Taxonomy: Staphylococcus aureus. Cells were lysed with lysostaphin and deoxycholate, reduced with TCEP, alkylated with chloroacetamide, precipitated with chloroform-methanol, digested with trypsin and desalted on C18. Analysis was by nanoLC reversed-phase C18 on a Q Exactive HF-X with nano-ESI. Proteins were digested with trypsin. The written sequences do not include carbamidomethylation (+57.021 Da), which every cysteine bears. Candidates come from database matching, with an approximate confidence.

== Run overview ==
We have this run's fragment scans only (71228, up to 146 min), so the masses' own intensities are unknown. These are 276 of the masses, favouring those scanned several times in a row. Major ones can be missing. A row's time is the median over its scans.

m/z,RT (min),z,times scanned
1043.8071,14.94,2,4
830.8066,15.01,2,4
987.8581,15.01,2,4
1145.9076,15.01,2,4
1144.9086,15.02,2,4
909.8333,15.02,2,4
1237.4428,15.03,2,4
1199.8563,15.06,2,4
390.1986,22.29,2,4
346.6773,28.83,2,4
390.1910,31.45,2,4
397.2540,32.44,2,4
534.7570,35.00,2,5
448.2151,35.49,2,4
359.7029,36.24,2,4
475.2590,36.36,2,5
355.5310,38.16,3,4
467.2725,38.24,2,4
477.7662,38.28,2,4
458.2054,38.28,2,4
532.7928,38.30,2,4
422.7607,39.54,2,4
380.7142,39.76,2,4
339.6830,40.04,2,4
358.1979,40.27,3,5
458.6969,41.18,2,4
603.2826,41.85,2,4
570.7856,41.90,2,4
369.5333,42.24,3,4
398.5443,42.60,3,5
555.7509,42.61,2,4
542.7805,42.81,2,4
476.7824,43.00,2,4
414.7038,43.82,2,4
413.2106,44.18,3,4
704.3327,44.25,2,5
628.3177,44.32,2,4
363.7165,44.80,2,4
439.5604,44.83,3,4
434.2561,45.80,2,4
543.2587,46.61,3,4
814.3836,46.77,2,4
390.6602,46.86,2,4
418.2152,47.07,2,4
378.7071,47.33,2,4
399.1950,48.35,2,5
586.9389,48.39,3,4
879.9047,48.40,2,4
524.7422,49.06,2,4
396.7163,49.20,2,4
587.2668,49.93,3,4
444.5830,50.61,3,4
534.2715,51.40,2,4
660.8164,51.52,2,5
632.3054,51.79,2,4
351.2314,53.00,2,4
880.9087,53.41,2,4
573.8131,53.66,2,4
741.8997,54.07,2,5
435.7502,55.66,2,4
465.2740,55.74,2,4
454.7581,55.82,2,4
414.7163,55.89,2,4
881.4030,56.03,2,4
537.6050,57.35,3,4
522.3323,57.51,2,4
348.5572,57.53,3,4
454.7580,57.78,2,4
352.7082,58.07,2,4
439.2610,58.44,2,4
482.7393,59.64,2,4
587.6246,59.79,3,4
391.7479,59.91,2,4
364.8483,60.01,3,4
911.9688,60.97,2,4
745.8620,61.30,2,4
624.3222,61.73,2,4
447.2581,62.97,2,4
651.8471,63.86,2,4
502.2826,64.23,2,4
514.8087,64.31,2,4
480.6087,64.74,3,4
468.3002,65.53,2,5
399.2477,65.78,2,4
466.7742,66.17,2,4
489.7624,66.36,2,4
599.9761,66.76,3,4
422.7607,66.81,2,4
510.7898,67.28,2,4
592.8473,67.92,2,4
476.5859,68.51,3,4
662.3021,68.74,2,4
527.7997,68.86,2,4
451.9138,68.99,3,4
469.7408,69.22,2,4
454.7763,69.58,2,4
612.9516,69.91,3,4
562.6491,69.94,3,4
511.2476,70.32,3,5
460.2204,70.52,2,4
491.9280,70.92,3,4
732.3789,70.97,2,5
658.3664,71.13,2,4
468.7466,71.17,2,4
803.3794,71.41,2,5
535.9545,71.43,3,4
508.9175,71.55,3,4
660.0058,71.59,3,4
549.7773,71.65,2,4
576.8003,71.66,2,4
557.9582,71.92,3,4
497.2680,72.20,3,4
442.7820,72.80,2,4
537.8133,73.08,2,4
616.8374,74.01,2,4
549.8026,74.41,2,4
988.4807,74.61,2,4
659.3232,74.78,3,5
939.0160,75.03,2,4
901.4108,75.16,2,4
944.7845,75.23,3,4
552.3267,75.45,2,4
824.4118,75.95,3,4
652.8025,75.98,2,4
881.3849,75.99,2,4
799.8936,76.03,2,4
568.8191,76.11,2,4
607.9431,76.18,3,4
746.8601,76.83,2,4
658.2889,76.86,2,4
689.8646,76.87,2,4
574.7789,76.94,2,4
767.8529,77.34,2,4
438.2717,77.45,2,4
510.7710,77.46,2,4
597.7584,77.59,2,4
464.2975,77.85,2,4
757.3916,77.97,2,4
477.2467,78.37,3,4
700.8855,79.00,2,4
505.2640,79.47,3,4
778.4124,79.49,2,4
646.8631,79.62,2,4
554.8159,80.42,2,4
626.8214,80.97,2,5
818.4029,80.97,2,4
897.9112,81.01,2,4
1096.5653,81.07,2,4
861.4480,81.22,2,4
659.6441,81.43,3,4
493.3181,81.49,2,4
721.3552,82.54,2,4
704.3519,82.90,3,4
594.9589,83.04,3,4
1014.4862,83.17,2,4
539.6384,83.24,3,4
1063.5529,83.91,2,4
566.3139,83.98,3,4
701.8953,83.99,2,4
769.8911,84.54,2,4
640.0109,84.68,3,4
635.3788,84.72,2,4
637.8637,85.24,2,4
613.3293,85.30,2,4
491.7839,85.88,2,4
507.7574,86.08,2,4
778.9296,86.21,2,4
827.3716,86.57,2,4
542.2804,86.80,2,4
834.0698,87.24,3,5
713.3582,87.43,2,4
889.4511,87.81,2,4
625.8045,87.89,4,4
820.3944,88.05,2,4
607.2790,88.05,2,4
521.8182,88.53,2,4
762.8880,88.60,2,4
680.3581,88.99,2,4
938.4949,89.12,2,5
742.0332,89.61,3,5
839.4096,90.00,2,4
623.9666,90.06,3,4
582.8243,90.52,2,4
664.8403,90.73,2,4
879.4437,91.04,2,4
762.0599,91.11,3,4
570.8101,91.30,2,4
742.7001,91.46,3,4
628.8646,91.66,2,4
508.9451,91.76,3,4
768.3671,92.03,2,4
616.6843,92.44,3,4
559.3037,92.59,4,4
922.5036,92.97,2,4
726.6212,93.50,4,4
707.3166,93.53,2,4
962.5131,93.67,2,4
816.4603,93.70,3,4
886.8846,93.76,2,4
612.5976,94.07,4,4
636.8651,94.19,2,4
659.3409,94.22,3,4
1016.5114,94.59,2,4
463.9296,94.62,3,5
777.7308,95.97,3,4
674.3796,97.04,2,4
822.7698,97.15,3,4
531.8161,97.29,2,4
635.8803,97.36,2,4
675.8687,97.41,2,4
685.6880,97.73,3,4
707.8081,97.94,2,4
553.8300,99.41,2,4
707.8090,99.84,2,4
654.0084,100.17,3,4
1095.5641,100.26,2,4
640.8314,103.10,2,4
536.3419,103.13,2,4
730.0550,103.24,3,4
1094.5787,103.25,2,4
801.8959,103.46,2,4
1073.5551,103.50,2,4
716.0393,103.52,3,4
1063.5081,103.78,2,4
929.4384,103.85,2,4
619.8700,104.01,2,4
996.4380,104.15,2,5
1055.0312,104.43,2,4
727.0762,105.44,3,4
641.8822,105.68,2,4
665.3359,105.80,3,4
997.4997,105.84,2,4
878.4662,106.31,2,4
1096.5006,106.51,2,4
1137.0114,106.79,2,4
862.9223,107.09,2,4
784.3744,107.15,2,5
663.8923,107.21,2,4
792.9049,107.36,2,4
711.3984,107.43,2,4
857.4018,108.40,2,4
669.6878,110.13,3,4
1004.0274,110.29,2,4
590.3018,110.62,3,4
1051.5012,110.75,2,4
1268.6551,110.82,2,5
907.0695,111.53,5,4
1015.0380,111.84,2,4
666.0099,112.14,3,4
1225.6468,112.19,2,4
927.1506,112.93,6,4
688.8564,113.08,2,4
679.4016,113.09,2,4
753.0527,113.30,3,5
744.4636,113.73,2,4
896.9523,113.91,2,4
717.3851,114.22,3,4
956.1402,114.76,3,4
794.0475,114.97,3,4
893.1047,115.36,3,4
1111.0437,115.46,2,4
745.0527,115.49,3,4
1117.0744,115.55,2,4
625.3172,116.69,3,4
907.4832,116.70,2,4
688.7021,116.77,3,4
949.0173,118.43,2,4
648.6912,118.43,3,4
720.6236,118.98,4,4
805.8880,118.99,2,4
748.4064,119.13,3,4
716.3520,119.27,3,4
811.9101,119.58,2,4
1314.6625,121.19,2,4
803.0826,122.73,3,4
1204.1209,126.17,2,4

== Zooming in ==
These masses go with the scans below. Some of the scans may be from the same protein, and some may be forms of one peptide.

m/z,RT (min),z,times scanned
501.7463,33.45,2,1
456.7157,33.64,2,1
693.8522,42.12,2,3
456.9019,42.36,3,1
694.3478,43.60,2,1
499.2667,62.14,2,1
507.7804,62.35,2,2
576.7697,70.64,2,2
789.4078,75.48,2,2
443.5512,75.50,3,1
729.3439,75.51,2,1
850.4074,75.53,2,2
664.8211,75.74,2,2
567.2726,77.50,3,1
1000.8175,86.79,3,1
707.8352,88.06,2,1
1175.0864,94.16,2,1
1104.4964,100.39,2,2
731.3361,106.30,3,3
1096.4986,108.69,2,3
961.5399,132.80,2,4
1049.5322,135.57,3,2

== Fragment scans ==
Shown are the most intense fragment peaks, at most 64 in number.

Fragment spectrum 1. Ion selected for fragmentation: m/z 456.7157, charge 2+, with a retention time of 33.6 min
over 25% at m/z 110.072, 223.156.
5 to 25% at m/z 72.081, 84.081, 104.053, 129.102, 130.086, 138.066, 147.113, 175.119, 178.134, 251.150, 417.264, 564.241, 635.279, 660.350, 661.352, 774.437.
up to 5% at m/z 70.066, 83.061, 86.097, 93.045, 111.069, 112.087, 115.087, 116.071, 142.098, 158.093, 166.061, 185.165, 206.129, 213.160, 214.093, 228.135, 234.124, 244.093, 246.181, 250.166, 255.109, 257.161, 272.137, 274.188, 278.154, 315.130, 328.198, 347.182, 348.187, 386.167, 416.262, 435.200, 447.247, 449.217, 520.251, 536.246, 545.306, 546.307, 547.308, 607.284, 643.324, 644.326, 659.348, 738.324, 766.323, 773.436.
What each peak is: y1 = 147.11; y2 = 278.15; b2 = 272.14; b3 = 435.20; b4 = 564.24; b5 = 635.28; b6 = 766.32; y1-H2O = 129.10; y1-NH3 = 130.09; b2-NH3 = 255.11; a4 = 536.25; a5 = 607.28; a6 = 738.32; K-NH3 immonium = 84.08; M immonium = 104.05; R-NH3 immonium = 112.09
Candidates:
#1 DRYEAMK | good

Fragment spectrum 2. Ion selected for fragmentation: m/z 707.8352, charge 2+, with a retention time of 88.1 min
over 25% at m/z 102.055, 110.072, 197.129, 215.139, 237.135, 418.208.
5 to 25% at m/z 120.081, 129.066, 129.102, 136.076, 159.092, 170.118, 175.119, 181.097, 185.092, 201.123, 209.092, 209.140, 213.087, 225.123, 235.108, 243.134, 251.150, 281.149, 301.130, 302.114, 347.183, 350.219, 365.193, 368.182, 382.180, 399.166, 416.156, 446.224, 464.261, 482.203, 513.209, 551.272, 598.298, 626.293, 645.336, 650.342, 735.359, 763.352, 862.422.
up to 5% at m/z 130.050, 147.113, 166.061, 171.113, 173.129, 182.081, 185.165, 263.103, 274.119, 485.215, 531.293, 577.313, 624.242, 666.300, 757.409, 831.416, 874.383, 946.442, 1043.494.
What each peak is: y1 = 182.08; y2 = 281.15; y3 = 418.21; y4 = 531.29; y5 = 645.34; y6 = 831.42; y7 = 946.44; y8 = 1043.49; b2 = 243.13; b2-H2O = 225.12; a1 = 102.06; a2 = 215.14; internal-IHV = 350.22; internal-NIH = 365.19; internal-PDW = 399.17; internal-DWN = 416.16; internal-NIHV = 464.26; internal-PDWN = 513.21; internal-WNIH = 551.27; internal-PDWNI = 626.29; internal-PDWNIH = 763.35; H immonium = 110.07; Y immonium = 136.08; W immonium = 159.09
Candidates:
#1 EIEPDWNIHVY | firm

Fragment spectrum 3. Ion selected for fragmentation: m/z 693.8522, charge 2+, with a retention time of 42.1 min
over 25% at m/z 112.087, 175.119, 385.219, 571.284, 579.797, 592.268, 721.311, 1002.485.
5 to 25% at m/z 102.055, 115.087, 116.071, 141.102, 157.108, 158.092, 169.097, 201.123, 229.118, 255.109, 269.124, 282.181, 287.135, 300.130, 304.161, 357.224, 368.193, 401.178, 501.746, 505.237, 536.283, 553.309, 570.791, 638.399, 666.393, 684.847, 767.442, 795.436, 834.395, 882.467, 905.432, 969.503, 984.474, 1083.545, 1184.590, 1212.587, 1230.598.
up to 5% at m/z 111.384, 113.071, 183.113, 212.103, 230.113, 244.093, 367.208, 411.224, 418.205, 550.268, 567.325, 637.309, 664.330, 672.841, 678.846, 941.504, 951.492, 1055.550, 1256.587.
What each peak is: y1 = 175.12; y2 = 304.16; y3 = 418.21; y4 = 505.24; y5 = 592.27; y6 = 721.31; y7 = 834.40; y8 = 905.43; y9 = 1002.49; y9^2+ = 501.75; y10^2+ = 579.80; y11^2+ = 637.31; b2 = 229.12; b3 = 385.22; b5 = 553.31; b6 = 666.39; b7 = 795.44; b8 = 882.47; b9 = 969.50; b10 = 1083.55; b11 = 1212.59; y1-H2O = 157.11; y1-NH3 = 158.09; y2-NH3 = 287.14; y3-NH3 = 401.18; y9-H2O = 984.47; y10-H2O^2+ = 570.79; y10-NH3^2+ = 571.28; y11-NH3 = 1256.59; b3-H2O = 367.21; b3-NH3 = 368.19; b5-NH3 = 536.28; b9-H2O = 951.49; a2 = 201.12; a3 = 357.22; a6 = 638.40; a7 = 767.44; a9 = 941.50; a10 = 1055.55; a11 = 1184.59; p-H2O^2+ = 684.85; internal-PA-CO = 141.10; internal-PA = 169.10; internal-NE = 244.09; internal-PAI = 282.18; internal-PAIE = 411.22; E immonium = 102.06; R-NH3 immonium = 112.09
Candidates:
#1 LDRPAIESSNER | firm

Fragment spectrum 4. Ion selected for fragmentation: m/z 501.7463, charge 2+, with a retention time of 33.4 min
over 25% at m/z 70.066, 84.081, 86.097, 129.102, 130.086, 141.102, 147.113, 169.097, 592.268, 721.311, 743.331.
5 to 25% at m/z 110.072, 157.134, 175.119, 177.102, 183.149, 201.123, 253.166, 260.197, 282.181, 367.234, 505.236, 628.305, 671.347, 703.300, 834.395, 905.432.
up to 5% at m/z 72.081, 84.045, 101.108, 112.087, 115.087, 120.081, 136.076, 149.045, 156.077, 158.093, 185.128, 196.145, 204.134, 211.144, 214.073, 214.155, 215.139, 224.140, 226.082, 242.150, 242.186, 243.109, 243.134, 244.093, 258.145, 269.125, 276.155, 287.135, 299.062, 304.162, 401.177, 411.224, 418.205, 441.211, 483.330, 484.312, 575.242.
Compared with scan 3, the neutral mass is about 384.21 Da lighter. Shared peaks include scan 3's y1, y2, y3, y4, y5, y6, y7 and y8. Shifted by that mass: scan 3's b5 to 169.10 (b2 here), b6 to 282.18 (b3 here), b7 to 411.22 (b4 here).
What each peak is: y1 = 175.12; y2 = 304.16; y3 = 418.21; y4 = 505.24; y5 = 592.27; y6 = 721.31; y7 = 834.40; y8 = 905.43; b2 = 169.10; b3 = 282.18; b4 = 411.22; y1-NH3 = 158.09; y2-NH3 = 287.14; y3-NH3 = 401.18; y5-NH3 = 575.24; y6-H2O = 703.30; a2 = 141.10; internal-AI-CO = 157.13; internal-AI = 185.13; internal-IE-CO = 215.14; internal-NE-H2O = 226.08; internal-IE = 243.13; internal-NE = 244.09; P immonium = 70.07; E-H2O immonium = 84.05; L/I immonium = 86.10; R-NH3 immonium = 112.09
Candidates:
#1 PAIESSNER | firm

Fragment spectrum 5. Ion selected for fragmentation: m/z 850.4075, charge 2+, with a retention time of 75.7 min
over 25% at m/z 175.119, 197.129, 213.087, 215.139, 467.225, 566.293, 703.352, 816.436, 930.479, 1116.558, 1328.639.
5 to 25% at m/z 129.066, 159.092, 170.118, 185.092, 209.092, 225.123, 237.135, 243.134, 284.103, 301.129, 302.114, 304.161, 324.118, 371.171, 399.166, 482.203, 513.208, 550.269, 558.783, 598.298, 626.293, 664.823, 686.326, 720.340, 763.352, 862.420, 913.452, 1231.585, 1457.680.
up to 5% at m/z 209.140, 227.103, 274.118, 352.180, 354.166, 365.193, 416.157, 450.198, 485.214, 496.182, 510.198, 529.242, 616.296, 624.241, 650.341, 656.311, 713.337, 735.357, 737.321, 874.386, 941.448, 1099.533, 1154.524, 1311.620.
Relative to scan 2, the neutral mass is about 285.14 Da heavier. Recurring here: scan 2's b2. Shifted by that mass: that scan's y1 to 467.23 (y3 here), y2 to 566.29 (y4 here), y3 to 703.35 (y5 here), y4 to 816.44 (y6 here), y5 to 930.48 (y7 here).
What each peak is: y1 = 175.12; y2 = 304.16; y3 = 467.23; y4 = 566.29; y5 = 703.35; y6 = 816.44; y7 = 930.48; y8 = 1116.56; y8^2+ = 558.78; y9 = 1231.59; y9^2+ = 616.30; y10 = 1328.64; y10^2+ = 664.82; y11 = 1457.68; b2 = 243.13; b12^2+ = 763.35; y3-NH3 = 450.20; y5-NH3 = 686.33; y7-NH3 = 913.45; y8-NH3 = 1099.53; y8-NH3^2+ = 550.27; y10-NH3 = 1311.62; y10-NH3^2+ = 656.31; y11-H2O^2+ = 720.34; b2-H2O = 225.12; b3-H2O = 354.17; a2 = 215.14; internal-PD-CO = 185.09; internal-EP-H2O = 209.09; internal-HV-CO = 209.14; internal-PD = 213.09; internal-EP = 227.10; internal-HV = 237.14; internal-DW-CO = 274.12; internal-WN = 301.13; internal-DW = 302.11; internal-NIH = 365.19; internal-PDW = 399.17; internal-DWN = 416.16; internal-PDWN = 513.21; internal-DWNI = 529.24; internal-PDWNI = 626.29; W immonium = 159.09
Candidates:
#1 EIEPDWNIHVYER | firm

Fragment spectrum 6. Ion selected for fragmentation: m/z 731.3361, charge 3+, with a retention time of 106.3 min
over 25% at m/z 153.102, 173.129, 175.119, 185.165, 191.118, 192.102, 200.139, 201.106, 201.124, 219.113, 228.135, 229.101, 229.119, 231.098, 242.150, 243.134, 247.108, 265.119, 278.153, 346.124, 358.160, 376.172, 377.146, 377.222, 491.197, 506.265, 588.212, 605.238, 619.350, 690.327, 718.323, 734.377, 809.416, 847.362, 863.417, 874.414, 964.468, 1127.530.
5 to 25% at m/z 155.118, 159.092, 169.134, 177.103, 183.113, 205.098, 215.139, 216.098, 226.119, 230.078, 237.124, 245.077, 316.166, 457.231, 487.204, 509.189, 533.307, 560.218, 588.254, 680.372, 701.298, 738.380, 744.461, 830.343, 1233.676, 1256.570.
What each peak is: y2 = 278.15; y3 = 377.22; y4 = 506.27; y5 = 619.35; y6 = 734.38; y7 = 863.42; y8 = 964.47; y9 = 1127.53; y10 = 1256.57; b2 = 219.11; b3 = 316.17; a2 = 191.12; internal-TED = 346.12; internal-EDI = 358.16; internal-FPM = 376.17; internal-FDN = 377.15; internal-DIEV = 457.23; internal-EDIE = 487.20; internal-PMFD = 491.20; internal-YTED = 509.19; internal-PMFDN = 605.24; internal-PMFDNI = 718.32
Candidates:
#1 AFPMFDNIEYTEDIEVMK | firm

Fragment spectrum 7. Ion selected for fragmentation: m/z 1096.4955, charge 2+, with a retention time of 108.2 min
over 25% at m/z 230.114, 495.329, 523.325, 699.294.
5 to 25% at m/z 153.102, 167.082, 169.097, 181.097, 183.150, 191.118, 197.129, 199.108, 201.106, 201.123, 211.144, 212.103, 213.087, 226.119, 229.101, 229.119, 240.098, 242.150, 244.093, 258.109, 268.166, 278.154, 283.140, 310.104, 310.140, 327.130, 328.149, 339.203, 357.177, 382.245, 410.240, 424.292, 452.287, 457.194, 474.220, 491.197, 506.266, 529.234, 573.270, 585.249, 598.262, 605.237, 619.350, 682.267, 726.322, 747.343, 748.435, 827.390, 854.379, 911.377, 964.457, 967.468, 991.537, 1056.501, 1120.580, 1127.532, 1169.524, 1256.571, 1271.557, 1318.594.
The same neutral mass as scan 6, in a different charge state, but 2 min later. Recurring here: that scan's y2, y4, y5, y9 and y10.
What each peak is: y2 = 278.15; y4 = 506.27; y5 = 619.35; y9 = 1127.53; y10 = 1256.57; b2-H2O = 201.11; a2 = 191.12
Candidates:
#1 AFPMFDNIEYTEDIEVMK | good

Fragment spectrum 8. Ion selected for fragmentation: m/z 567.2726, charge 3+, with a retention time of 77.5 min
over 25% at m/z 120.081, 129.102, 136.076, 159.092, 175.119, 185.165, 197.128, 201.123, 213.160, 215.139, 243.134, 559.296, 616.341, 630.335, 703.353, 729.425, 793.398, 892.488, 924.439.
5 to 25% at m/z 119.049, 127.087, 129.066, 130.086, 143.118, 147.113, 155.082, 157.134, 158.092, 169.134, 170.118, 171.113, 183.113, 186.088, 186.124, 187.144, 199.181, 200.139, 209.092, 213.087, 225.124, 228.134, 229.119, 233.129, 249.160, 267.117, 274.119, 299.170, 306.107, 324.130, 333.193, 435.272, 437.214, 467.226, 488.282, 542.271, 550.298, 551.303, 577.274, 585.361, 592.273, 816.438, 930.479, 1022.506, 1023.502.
Same neutral mass as scan 5, in a different charge state, but 2 min later. Shared peaks include that scan's b2, y1, y3, y5, y6 and y7.
What each peak is: y1 = 175.12; y3 = 467.23; y5 = 703.35; y6 = 816.44; y7 = 930.48; b2 = 243.13; y1-NH3 = 158.09; b2-H2O = 225.12; a2 = 215.14; Y immonium = 136.08; W immonium = 159.09
Candidates:
#1 EIEPDWNIHVYER | firm

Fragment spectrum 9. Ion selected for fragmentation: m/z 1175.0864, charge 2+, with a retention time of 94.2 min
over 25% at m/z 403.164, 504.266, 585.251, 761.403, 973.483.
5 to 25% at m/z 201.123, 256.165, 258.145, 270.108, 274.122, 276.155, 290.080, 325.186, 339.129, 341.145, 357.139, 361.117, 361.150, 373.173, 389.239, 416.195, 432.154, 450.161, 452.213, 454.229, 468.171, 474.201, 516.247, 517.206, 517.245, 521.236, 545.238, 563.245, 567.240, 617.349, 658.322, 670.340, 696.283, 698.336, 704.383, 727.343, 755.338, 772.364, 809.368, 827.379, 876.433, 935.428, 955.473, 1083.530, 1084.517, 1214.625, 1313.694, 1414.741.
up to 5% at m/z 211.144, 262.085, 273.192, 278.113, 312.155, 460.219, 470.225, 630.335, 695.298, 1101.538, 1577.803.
What each peak is: y2 = 276.16; y3 = 389.24; y4 = 504.27; y5 = 617.35; y6 = 704.38; y7 = 761.40; y8 = 876.43; y9 = 973.48; y10 = 1101.54; y11 = 1214.63; y12 = 1313.69; y13 = 1414.74; y14 = 1577.80; b3 = 256.17; b4 = 416.20; b5 = 545.24; b6 = 658.32; b7 = 772.36; b8 = 935.43; y2-H2O = 258.15; y9-H2O = 955.47; y10-H2O = 1083.53; y10-NH3 = 1084.52; b7-NH3 = 755.34; a5 = 517.25; internal-TV = 201.12; internal-CE-CO = 262.09; internal-PDG = 270.11; internal-LC = 274.12; internal-NY = 278.11; internal-CE = 290.08; internal-QPD = 341.15; internal-PDGS = 357.14; internal-DGSI = 373.17; internal-LCE = 403.16; internal-LQPD = 454.23; internal-PDGSI = 470.23; internal-ALCE = 474.20; internal-LCEL = 516.25; internal-CELN = 517.21; internal-PDGSID = 585.25
Candidates:
#1 AALCELNYTVLQPDGSIDIEK | firm

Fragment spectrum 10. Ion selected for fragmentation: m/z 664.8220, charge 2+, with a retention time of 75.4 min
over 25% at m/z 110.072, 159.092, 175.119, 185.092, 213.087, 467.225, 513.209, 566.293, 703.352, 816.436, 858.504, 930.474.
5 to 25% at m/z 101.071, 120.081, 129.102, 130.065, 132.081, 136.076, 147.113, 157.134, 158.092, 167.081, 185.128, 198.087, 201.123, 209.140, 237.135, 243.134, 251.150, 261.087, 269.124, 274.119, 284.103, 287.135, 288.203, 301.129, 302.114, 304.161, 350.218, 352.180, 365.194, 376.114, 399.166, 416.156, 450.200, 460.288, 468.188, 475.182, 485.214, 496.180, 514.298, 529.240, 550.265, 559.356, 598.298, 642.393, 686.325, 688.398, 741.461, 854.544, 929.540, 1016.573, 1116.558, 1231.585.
Relative to scan 8, this peptide measures about 371.17 Da lighter. The peaks in common include that scan's y1, y3, y5, y6 and y7.
What each peak is: y1 = 175.12; y2 = 304.16; y3 = 467.23; y4 = 566.29; y5 = 703.35; y5^2+ = 352.18; y6 = 816.44; y7 = 930.47; y8 = 1116.56; y9 = 1231.59; b2 = 213.09; b3 = 399.17; b4 = 513.21; y1-NH3 = 158.09; y2-NH3 = 287.14; y3-NH3 = 450.20; y5-NH3 = 686.33; y8-NH3^2+ = 550.27; b4-NH3 = 496.18; a2 = 185.09; a4 = 485.21; internal-HV-CO = 209.14; internal-HV = 237.14; internal-IH = 251.15; internal-DW-CO = 274.12; internal-WN = 301.13; internal-DW = 302.11; internal-IHV = 350.22; internal-NIH = 365.19; internal-DWN = 416.16; internal-DWNI = 529.24; H immonium = 110.07; Y immonium = 136.08; W immonium = 159.09
Candidates:
#1 PDWNIHVYER | firm

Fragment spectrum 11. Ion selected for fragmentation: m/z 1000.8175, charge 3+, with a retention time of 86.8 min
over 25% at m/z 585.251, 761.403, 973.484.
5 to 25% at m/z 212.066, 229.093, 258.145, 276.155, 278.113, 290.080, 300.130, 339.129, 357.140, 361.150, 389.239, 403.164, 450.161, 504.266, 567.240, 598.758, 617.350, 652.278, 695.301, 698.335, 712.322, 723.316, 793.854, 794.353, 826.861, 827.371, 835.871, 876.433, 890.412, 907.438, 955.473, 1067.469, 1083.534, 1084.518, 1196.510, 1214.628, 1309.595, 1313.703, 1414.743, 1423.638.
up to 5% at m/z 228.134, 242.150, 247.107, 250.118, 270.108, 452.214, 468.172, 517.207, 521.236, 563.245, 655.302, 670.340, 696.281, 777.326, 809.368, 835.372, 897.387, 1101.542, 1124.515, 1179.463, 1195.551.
Against scan 9, the neutral mass is about 651.27 Da heavier. Shared peaks include that scan's y5, y7, y8, y9, y10, y11, y12 and y13. Moved by the same mass: scan 9's b3 to 907.44 (b10 here), b4 to 1067.47 (b11 here), b5 to 1196.51 (b12 here), b6 to 1309.60 (b13 here), b7 to 1423.64 (b14 here).
What each peak is: y2 = 276.16; y3 = 389.24; y4 = 504.27; y5 = 617.35; y7 = 761.40; y8 = 876.43; y9 = 973.48; y10 = 1101.54; y11 = 1214.63; y12 = 1313.70; y13 = 1414.74; b2 = 229.09; b3 = 300.13; b7 = 652.28; b8 = 723.32; b9 = 794.35; b10 = 907.44; b11 = 1067.47; b12 = 1196.51; b12^2+ = 598.76; b13 = 1309.60; b13^2+ = 655.30; b14 = 1423.64; b14^2+ = 712.32; b15^2+ = 793.85; y2-H2O = 258.15; y9-H2O = 955.47; y10-H2O = 1083.53; y10-NH3 = 1084.52; b2-NH3 = 212.07; b9-NH3 = 777.33; b10-NH3 = 890.41; b16-H2O^2+ = 835.37; b16-NH3^2+ = 835.87; internal-LN = 228.13; internal-LQ = 242.15; internal-NY-CO = 250.12; internal-PDG = 270.11; internal-NY = 278.11; internal-CE = 290.08; internal-PDGS = 357.14; internal-LCE = 403.16; internal-CELN = 517.21; internal-PDGSID = 585.25
Candidates:
#1 NNAGTGHAALCELNYTVLQPDGSIDIEK | firm

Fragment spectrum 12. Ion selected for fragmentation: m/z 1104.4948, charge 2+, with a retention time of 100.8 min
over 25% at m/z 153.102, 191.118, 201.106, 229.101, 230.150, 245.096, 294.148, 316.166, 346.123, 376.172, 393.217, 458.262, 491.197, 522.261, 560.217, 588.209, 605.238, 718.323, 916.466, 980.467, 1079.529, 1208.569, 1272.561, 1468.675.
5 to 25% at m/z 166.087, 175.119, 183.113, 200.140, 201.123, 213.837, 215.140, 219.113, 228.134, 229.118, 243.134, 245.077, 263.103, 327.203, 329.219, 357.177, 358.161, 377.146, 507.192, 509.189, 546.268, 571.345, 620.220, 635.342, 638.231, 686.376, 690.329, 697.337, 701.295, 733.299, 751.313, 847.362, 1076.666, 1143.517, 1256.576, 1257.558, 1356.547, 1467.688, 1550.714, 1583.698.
Relative to scan 6, the neutral mass is about 15.99 Da heavier. Recurring here: that scan's b2 and b3. Shifted by that mass: scan 6's y2 to 294.15, y3 to 393.22, y4 to 522.26, y5 to 635.34, y8 to 980.47.
What each peak is: y2 = 294.15; y3 = 393.22; y4 = 522.26; y5 = 635.34; y8 = 980.47; y9 = 1143.52; y10 = 1272.56; b2 = 219.11; b3 = 316.17; y2-CH4SO = 230.15; y3-CH4SO = 329.22; y4-CH4SO = 458.26; y5-CH4SO = 571.35; y6-CH4SO = 686.38; y8-CH4SO = 916.47; y9-CH4SO = 1079.53; y10-CH4SO = 1208.57; y13-CH4SO = 1550.71; b2-H2O = 201.11; a2 = 191.12; internal-TED = 346.12; internal-NIE = 357.18; internal-EDI = 358.16; internal-FPM = 376.17; internal-FDN = 377.15; internal-PMFD = 491.20; internal-YTED = 509.19; internal-PMFDN = 605.24; internal-PMFDNI = 718.32
Candidates:
#1 AFPMFDNIEYTEDIEVM(+15.99)K | firm

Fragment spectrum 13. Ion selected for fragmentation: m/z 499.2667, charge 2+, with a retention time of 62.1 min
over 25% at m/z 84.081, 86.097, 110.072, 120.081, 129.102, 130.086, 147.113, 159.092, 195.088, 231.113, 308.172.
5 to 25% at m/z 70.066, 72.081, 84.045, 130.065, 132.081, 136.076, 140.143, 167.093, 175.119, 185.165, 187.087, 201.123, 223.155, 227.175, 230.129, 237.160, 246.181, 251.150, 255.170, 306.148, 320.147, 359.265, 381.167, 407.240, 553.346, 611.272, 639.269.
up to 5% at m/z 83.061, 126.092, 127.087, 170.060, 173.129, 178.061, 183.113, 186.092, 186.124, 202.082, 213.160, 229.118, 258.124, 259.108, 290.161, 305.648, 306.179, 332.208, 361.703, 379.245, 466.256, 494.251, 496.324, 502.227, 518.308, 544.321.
What each peak is: y1 = 147.11; y2 = 246.18; y3 = 359.27; y4 = 496.32; y5 = 553.35; b2 = 259.11; b5 = 639.27; y1-H2O = 129.10; y1-NH3 = 130.09; y6-NH3^2+ = 361.70; a1 = 84.05; a2 = 231.11; a5 = 611.27; internal-GH-CO = 167.09; internal-LV-CO = 185.17; internal-GH = 195.09; internal-LV = 213.16; internal-HL-CO = 223.16; internal-HL = 251.15; internal-GHL = 308.17; internal-WGH = 381.17; internal-GHLV = 407.24; internal-WGHL = 494.25; V immonium = 72.08; K-NH3 immonium = 84.08; L/I immonium = 86.10; H immonium = 110.07; F immonium = 120.08; W immonium = 159.09
Candidates:
#1 (-17.03)-QFWGHLVK | firm

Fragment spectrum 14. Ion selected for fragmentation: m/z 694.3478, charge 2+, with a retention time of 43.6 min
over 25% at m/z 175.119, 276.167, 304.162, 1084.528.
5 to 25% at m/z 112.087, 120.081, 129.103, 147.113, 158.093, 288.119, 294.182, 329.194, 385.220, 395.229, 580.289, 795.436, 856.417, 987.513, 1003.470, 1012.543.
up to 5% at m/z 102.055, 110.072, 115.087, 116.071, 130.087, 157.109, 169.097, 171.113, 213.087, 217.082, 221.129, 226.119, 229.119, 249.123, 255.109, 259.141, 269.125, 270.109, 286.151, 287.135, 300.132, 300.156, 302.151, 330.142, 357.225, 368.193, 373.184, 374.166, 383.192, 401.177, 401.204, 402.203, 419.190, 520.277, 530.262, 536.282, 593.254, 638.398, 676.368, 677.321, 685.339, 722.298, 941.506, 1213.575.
Relative to scan 3, the neutral mass is about 0.99 Da heavier. Shared peaks include that scan's b2, b3, b7, y1 and y2. Moved by the same mass: that scan's b10 to 1084.53, b11 to 1213.58, y3 to 419.19, y5 to 593.25, y6 to 722.30.
What each peak is: y1 = 175.12; y2 = 304.16; y3 = 419.19; y5 = 593.25; y6 = 722.30; y9 = 1003.47; y10^2+ = 580.29; b2 = 229.12; b3 = 385.22; b7 = 795.44; b10 = 1084.53; b11 = 1213.58; y1-H2O = 157.11; y1-NH3 = 158.09; y2-H2O = 286.15; y2-NH3 = 287.14; y3-H2O = 401.18; b3-NH3 = 368.19; b5-NH3 = 536.28; a3 = 357.23; p-H2O^2+ = 685.34; internal-PA = 169.10; internal-ES = 217.08; internal-AIES = 401.20; E immonium = 102.06; R-NH3 immonium = 112.09
Candidates:
#1 LDRPAIESSN(+0.98)ER | firm

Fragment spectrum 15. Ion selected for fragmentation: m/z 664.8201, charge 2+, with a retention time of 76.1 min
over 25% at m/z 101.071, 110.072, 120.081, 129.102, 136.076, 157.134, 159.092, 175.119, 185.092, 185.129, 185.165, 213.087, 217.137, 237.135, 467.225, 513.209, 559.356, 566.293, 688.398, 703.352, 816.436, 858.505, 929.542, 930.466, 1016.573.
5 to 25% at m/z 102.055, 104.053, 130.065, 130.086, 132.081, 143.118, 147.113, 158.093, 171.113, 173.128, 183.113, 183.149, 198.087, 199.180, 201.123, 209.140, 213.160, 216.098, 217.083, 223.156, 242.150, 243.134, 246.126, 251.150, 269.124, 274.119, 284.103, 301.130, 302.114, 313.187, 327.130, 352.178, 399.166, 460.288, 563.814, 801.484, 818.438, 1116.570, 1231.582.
Same precursor as scan 10. The peaks in common include that scan's b4, y1, y3, y4, y5, y5^2+, y6 and y9.
What each peak is: y1 = 175.12; y3 = 467.23; y4 = 566.29; y5 = 703.35; y5^2+ = 352.18; y6 = 816.44; y9 = 1231.58; b2 = 213.09; b3 = 399.17; b4 = 513.21; y1-NH3 = 158.09; a2 = 185.09; internal-HV-CO = 209.14; internal-IH-CO = 223.16; internal-HV = 237.14; internal-IH = 251.15; internal-DW-CO = 274.12; internal-WN = 301.13; internal-DW = 302.11; E immonium = 102.06; H immonium = 110.07; Y immonium = 136.08; W immonium = 159.09
Candidates:
#1 PDWNIHVYER | firm

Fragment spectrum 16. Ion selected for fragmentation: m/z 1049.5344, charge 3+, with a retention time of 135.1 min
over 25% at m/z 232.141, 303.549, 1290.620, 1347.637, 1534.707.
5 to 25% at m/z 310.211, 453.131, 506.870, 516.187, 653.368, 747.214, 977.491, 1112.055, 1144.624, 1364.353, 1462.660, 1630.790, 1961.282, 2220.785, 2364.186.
What each peak is: no ion series assigned
Candidates: none found

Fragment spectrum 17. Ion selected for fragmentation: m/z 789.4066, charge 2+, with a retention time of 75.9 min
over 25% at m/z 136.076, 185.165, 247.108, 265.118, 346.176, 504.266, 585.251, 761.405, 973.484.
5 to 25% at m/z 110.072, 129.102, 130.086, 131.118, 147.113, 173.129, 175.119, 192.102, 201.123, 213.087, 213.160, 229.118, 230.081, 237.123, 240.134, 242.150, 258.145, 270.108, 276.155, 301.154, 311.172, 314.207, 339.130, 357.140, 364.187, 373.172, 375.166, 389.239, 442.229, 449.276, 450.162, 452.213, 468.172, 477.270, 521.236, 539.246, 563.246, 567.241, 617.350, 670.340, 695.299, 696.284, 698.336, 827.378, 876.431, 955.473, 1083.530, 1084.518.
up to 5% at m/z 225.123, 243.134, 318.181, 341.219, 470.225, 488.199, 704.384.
Against scan 9, this peptide measures about 771.36 Da lighter. Shared peaks include that scan's y2, y3, y4, y5, y6, y7, y8 and y9.
What each peak is: y1 = 147.11; y2 = 276.16; y3 = 389.24; y4 = 504.27; y5 = 617.35; y6 = 704.38; y7 = 761.41; y8 = 876.43; y9 = 973.48; b2 = 265.12; b3 = 364.19; b4 = 477.27; y1-H2O = 129.10; y1-NH3 = 130.09; y2-H2O = 258.15; y9-H2O = 955.47; y10-H2O = 1083.53; y10-NH3 = 1084.52; b2-H2O = 247.11; b3-H2O = 346.18; a2 = 237.12; a4 = 449.28; internal-TV-CO = 173.13; internal-VL-CO = 185.17; internal-TV = 201.12; internal-PD = 213.09; internal-VL = 213.16; internal-IE-H2O = 225.12; internal-ID = 229.12; internal-LQ = 242.15; internal-IE = 243.13; internal-PDG = 270.11; internal-TVL = 314.21; internal-VLQ = 341.22; internal-PDGS = 357.14; internal-DGSI = 373.17; internal-PDGSI = 470.23; internal-PDGSID = 585.25; Y immonium = 136.08
Candidates:
#1 YTVLQPDGSIDIEK | firm

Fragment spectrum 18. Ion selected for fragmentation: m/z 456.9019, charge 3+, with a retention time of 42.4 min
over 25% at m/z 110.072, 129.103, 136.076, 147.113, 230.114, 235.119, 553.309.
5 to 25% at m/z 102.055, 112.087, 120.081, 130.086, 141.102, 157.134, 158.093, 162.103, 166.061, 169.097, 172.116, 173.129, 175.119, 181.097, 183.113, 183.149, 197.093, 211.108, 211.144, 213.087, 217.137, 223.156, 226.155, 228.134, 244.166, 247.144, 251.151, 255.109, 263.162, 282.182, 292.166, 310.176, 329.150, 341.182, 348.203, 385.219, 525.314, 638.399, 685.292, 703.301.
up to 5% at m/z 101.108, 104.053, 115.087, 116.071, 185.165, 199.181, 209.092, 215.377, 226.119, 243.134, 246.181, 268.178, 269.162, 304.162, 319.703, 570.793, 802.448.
What each peak is: y1 = 175.12; y2 = 304.16; y6 = 703.30; y10^2+ = 570.79; b3 = 385.22; b5 = 553.31; y1-NH3 = 158.09; y6-H2O = 685.29; b2-H2O = 211.11; a5 = 525.31; E immonium = 102.06; R-NH3 immonium = 112.09
Candidates:
#1 LDRPAIES(-18.01)SNER | speculative
#2 LDRPAIE(-18.01)SSNER | speculative
#3 LDRPAIESS(-18.01)NER | speculative
Localization is not certain.

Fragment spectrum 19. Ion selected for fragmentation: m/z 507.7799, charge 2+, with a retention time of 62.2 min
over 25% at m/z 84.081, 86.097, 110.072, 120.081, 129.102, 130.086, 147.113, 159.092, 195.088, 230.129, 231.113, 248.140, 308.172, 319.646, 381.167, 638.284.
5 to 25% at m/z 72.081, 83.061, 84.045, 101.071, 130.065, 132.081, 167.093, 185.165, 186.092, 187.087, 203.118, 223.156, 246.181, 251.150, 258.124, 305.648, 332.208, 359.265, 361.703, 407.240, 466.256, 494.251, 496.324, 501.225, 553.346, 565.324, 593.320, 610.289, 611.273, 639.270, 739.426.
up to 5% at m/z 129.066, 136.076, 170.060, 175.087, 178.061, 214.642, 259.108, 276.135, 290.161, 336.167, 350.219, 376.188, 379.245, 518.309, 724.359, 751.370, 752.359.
Compared with scan 13, the neutral mass is about 17.03 Da heavier. Shared peaks include scan 13's y1, y2, y3, y4 and y5. Shifted by that mass: that scan's b2 to 276.14.
What each peak is: y1 = 147.11; y2 = 246.18; y3 = 359.27; y4 = 496.32; y5 = 553.35; y6 = 739.43; b2 = 276.14; y1-H2O = 129.10; y1-NH3 = 130.09; y6-NH3^2+ = 361.70; b2-H2O = 258.12; b2-NH3 = 259.11; b4-H2O = 501.23; b5-H2O = 638.28; b5-NH3 = 639.27; b5-H2O^2+ = 319.65; b6-H2O = 751.37; b6-NH3 = 752.36; b6-H2O^2+ = 376.19; a1 = 101.07; a2 = 248.14; internal-GH-CO = 167.09; internal-GH = 195.09; internal-HL-CO = 223.16; internal-HL = 251.15; internal-GHL = 308.17; internal-HLV = 350.22; internal-WGH = 381.17; internal-GHLV = 407.24; internal-WGHL = 494.25; V immonium = 72.08; Q-NH3 immonium = 84.05; K-NH3 immonium = 84.08; L/I immonium = 86.10; H immonium = 110.07; F immonium = 120.08; W immonium = 159.09
Candidates:
#1 QFWGHLVK | firm

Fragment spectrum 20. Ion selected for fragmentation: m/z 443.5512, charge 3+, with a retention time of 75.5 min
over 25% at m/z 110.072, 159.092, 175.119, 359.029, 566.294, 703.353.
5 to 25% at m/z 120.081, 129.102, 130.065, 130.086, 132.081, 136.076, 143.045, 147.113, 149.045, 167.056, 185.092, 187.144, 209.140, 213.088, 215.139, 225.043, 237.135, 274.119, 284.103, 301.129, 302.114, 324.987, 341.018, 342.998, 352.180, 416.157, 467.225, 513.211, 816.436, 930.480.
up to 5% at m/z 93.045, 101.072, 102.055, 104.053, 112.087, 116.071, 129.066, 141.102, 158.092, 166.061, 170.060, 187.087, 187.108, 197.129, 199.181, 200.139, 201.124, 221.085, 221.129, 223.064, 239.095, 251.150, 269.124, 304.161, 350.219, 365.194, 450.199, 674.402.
Same neutral mass as scan 10, in a different charge state and at about the same time. Recurring here: that scan's y1, y2, y3, y4, y5, y5^2+, y6 and y7.
What each peak is: y1 = 175.12; y2 = 304.16; y3 = 467.23; y4 = 566.29; y5 = 703.35; y5^2+ = 352.18; y6 = 816.44; y7 = 930.48; b2 = 213.09; b4 = 513.21; y1-NH3 = 158.09; y3-NH3 = 450.20; a2 = 185.09; internal-HV-CO = 209.14; internal-HV = 237.14; internal-IH = 251.15; internal-DW-CO = 274.12; internal-WN = 301.13; internal-DW = 302.11; internal-IHV = 350.22; internal-NIH = 365.19; internal-DWN = 416.16; E immonium = 102.06; H immonium = 110.07; R-NH3 immonium = 112.09; Y immonium = 136.08; W immonium = 159.09
Candidates:
#1 PDWNIHVYER | firm

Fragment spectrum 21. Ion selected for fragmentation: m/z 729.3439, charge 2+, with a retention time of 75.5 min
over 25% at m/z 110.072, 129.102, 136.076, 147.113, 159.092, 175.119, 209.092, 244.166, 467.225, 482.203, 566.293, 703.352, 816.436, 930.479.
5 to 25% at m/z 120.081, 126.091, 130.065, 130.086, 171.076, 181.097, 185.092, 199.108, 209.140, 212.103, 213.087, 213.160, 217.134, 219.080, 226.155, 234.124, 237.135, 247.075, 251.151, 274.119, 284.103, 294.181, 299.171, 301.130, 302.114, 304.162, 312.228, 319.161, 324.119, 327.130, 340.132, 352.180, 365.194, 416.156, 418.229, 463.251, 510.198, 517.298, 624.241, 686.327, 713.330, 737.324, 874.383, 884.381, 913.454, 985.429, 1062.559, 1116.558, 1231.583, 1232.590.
Relative to scan 20, this peptide measures about 129.04 Da heavier. The peaks in common include scan 20's y1, y2, y3, y4, y5, y5^2+, y6 and y7.
What each peak is: y1 = 175.12; y2 = 304.16; y3 = 467.23; y4 = 566.29; y5 = 703.35; y5^2+ = 352.18; y6 = 816.44; y7 = 930.48; y8 = 1116.56; y9 = 1231.58; y5-NH3 = 686.33; y7-NH3 = 913.45; b2-H2O = 209.09; b3-H2O = 324.12; b4-H2O = 510.20; b5-H2O = 624.24; b6-H2O = 737.32; b7-H2O = 874.38; a2 = 199.11; internal-PD-CO = 185.09; internal-HV-CO = 209.14; internal-PD = 213.09; internal-HV = 237.14; internal-IH = 251.15; internal-DW-CO = 274.12; internal-WN = 301.13; internal-DW = 302.11; internal-NIH = 365.19; internal-DWN = 416.16; H immonium = 110.07; Y immonium = 136.08; W immonium = 159.09; y9 M+1 = 1232.59
Candidates:
#1 EPDWNIHVYER | firm

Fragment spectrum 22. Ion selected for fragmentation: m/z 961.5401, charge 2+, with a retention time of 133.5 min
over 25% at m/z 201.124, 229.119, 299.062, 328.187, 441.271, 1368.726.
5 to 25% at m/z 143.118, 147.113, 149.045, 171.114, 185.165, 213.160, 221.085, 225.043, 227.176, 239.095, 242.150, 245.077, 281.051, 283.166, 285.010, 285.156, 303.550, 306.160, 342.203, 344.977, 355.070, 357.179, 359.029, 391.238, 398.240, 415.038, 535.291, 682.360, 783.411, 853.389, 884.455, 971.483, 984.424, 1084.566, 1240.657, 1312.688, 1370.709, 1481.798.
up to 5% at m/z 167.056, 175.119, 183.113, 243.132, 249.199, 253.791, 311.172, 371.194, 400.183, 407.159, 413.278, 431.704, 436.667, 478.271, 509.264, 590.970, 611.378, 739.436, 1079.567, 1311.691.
What each peak is: y1 = 147.11; y3 = 391.24; y4 = 478.27; y5 = 535.29; y6 = 682.36; y7 = 783.41; y8 = 884.46; y9 = 971.48; y10 = 1084.57; y12 = 1240.66; y13 = 1311.69; y14 = 1368.73; y15 = 1481.80; b2 = 229.12; b3 = 328.19; b4 = 441.27; b6 = 611.38; b8 = 739.44; a2 = 201.12; a4 = 413.28; internal-IG-CO = 143.12; internal-IG = 171.11; internal-IV-CO = 185.17; internal-IV = 213.16; internal-LI = 227.18; internal-IGA = 242.15; internal-GAGV = 285.16; y13 M+1 = 1312.69
Candidates:
#1 DIVLIGAGVLSTTFGSMLK | firm

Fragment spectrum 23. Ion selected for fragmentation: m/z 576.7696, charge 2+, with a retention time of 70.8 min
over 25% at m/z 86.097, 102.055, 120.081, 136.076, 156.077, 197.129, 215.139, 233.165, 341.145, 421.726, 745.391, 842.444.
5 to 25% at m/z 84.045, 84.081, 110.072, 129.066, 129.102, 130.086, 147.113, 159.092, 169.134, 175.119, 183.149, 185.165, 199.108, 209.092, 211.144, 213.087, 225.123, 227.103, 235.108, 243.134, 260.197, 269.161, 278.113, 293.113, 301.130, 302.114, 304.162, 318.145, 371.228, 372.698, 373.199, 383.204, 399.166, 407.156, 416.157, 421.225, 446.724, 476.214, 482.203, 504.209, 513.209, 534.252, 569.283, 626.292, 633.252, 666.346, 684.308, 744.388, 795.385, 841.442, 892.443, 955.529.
Relative to scan 2, this peptide measures about 262.13 Da lighter. Recurring here: scan 2's b2. Moved by the same mass: that scan's y3 to 156.08 (y1 here), y4 to 269.16 (y2 here), y5 to 383.20 (y3 here), y6 to 569.28 (y4 here), y7 to 684.31 (y5 here).
What each peak is: y1 = 156.08; y2 = 269.16; y3 = 383.20; y4 = 569.28; y5 = 684.31; b2 = 243.13; b2-H2O = 225.12; a1 = 102.06; a2 = 215.14; internal-PDW = 399.17; internal-DWN = 416.16; internal-PDWN = 513.21; internal-PDWNI = 626.29; E-H2O immonium = 84.05; L/I immonium = 86.10; H immonium = 110.07; W immonium = 159.09
Candidates:
#1 EIEPDWNIH | good

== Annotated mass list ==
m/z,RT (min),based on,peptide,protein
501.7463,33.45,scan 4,PAIESSNER,mqo2
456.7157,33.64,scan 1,DRYEAMK,mqo2
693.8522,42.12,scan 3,LDRPAIESSNER,mqo2
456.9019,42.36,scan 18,LDRPAIES(-18.01)SNER (only a guess),"mqo2, if the peptide is right"
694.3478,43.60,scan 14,LDRPAIESSN(+0.98)ER,mqo2
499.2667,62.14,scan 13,(-17.03)-QFWGHLVK,mqo2
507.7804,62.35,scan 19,QFWGHLVK,mqo2
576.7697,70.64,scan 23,EIEPDWNIH,mqo2
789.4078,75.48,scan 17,YTVLQPDGSIDIEK,mqo2
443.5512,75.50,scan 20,PDWNIHVYER,mqo2
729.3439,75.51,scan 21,EPDWNIHVYER,mqo2
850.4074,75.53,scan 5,EIEPDWNIHVYER,mqo2
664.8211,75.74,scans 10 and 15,PDWNIHVYER,mqo2
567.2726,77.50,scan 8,EIEPDWNIHVYER,mqo2
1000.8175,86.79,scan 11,NNAGTGHAALCELNYTVLQPDGSIDIEK,mqo2
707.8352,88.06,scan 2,EIEPDWNIHVY,mqo2
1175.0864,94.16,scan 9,AALCELNYTVLQPDGSIDIEK,mqo2
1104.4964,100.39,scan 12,AFPMFDNIEYTEDIEVM(+15.99)K,mqo2
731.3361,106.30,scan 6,AFPMFDNIEYTEDIEVMK,mqo2
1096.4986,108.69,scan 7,AFPMFDNIEYTEDIEVMK,mqo2
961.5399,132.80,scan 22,DIVLIGAGVLSTTFGSMLK,mqo2
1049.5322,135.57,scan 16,unassigned,-

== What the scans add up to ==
- Scans 1, 2, 3, 4, 5, 6, 7, 8, 9, 10, 11, 12, 13, 14, 15, 17, 19, 20, 21, 22 and 23: 14 peptides of Probable malate:quinone oxidoreductase 2 (mqo2, P65424). These scans cover residues 8-79, 92-99 and 130-154 of its 498 residues. Scan 18 may belong here too.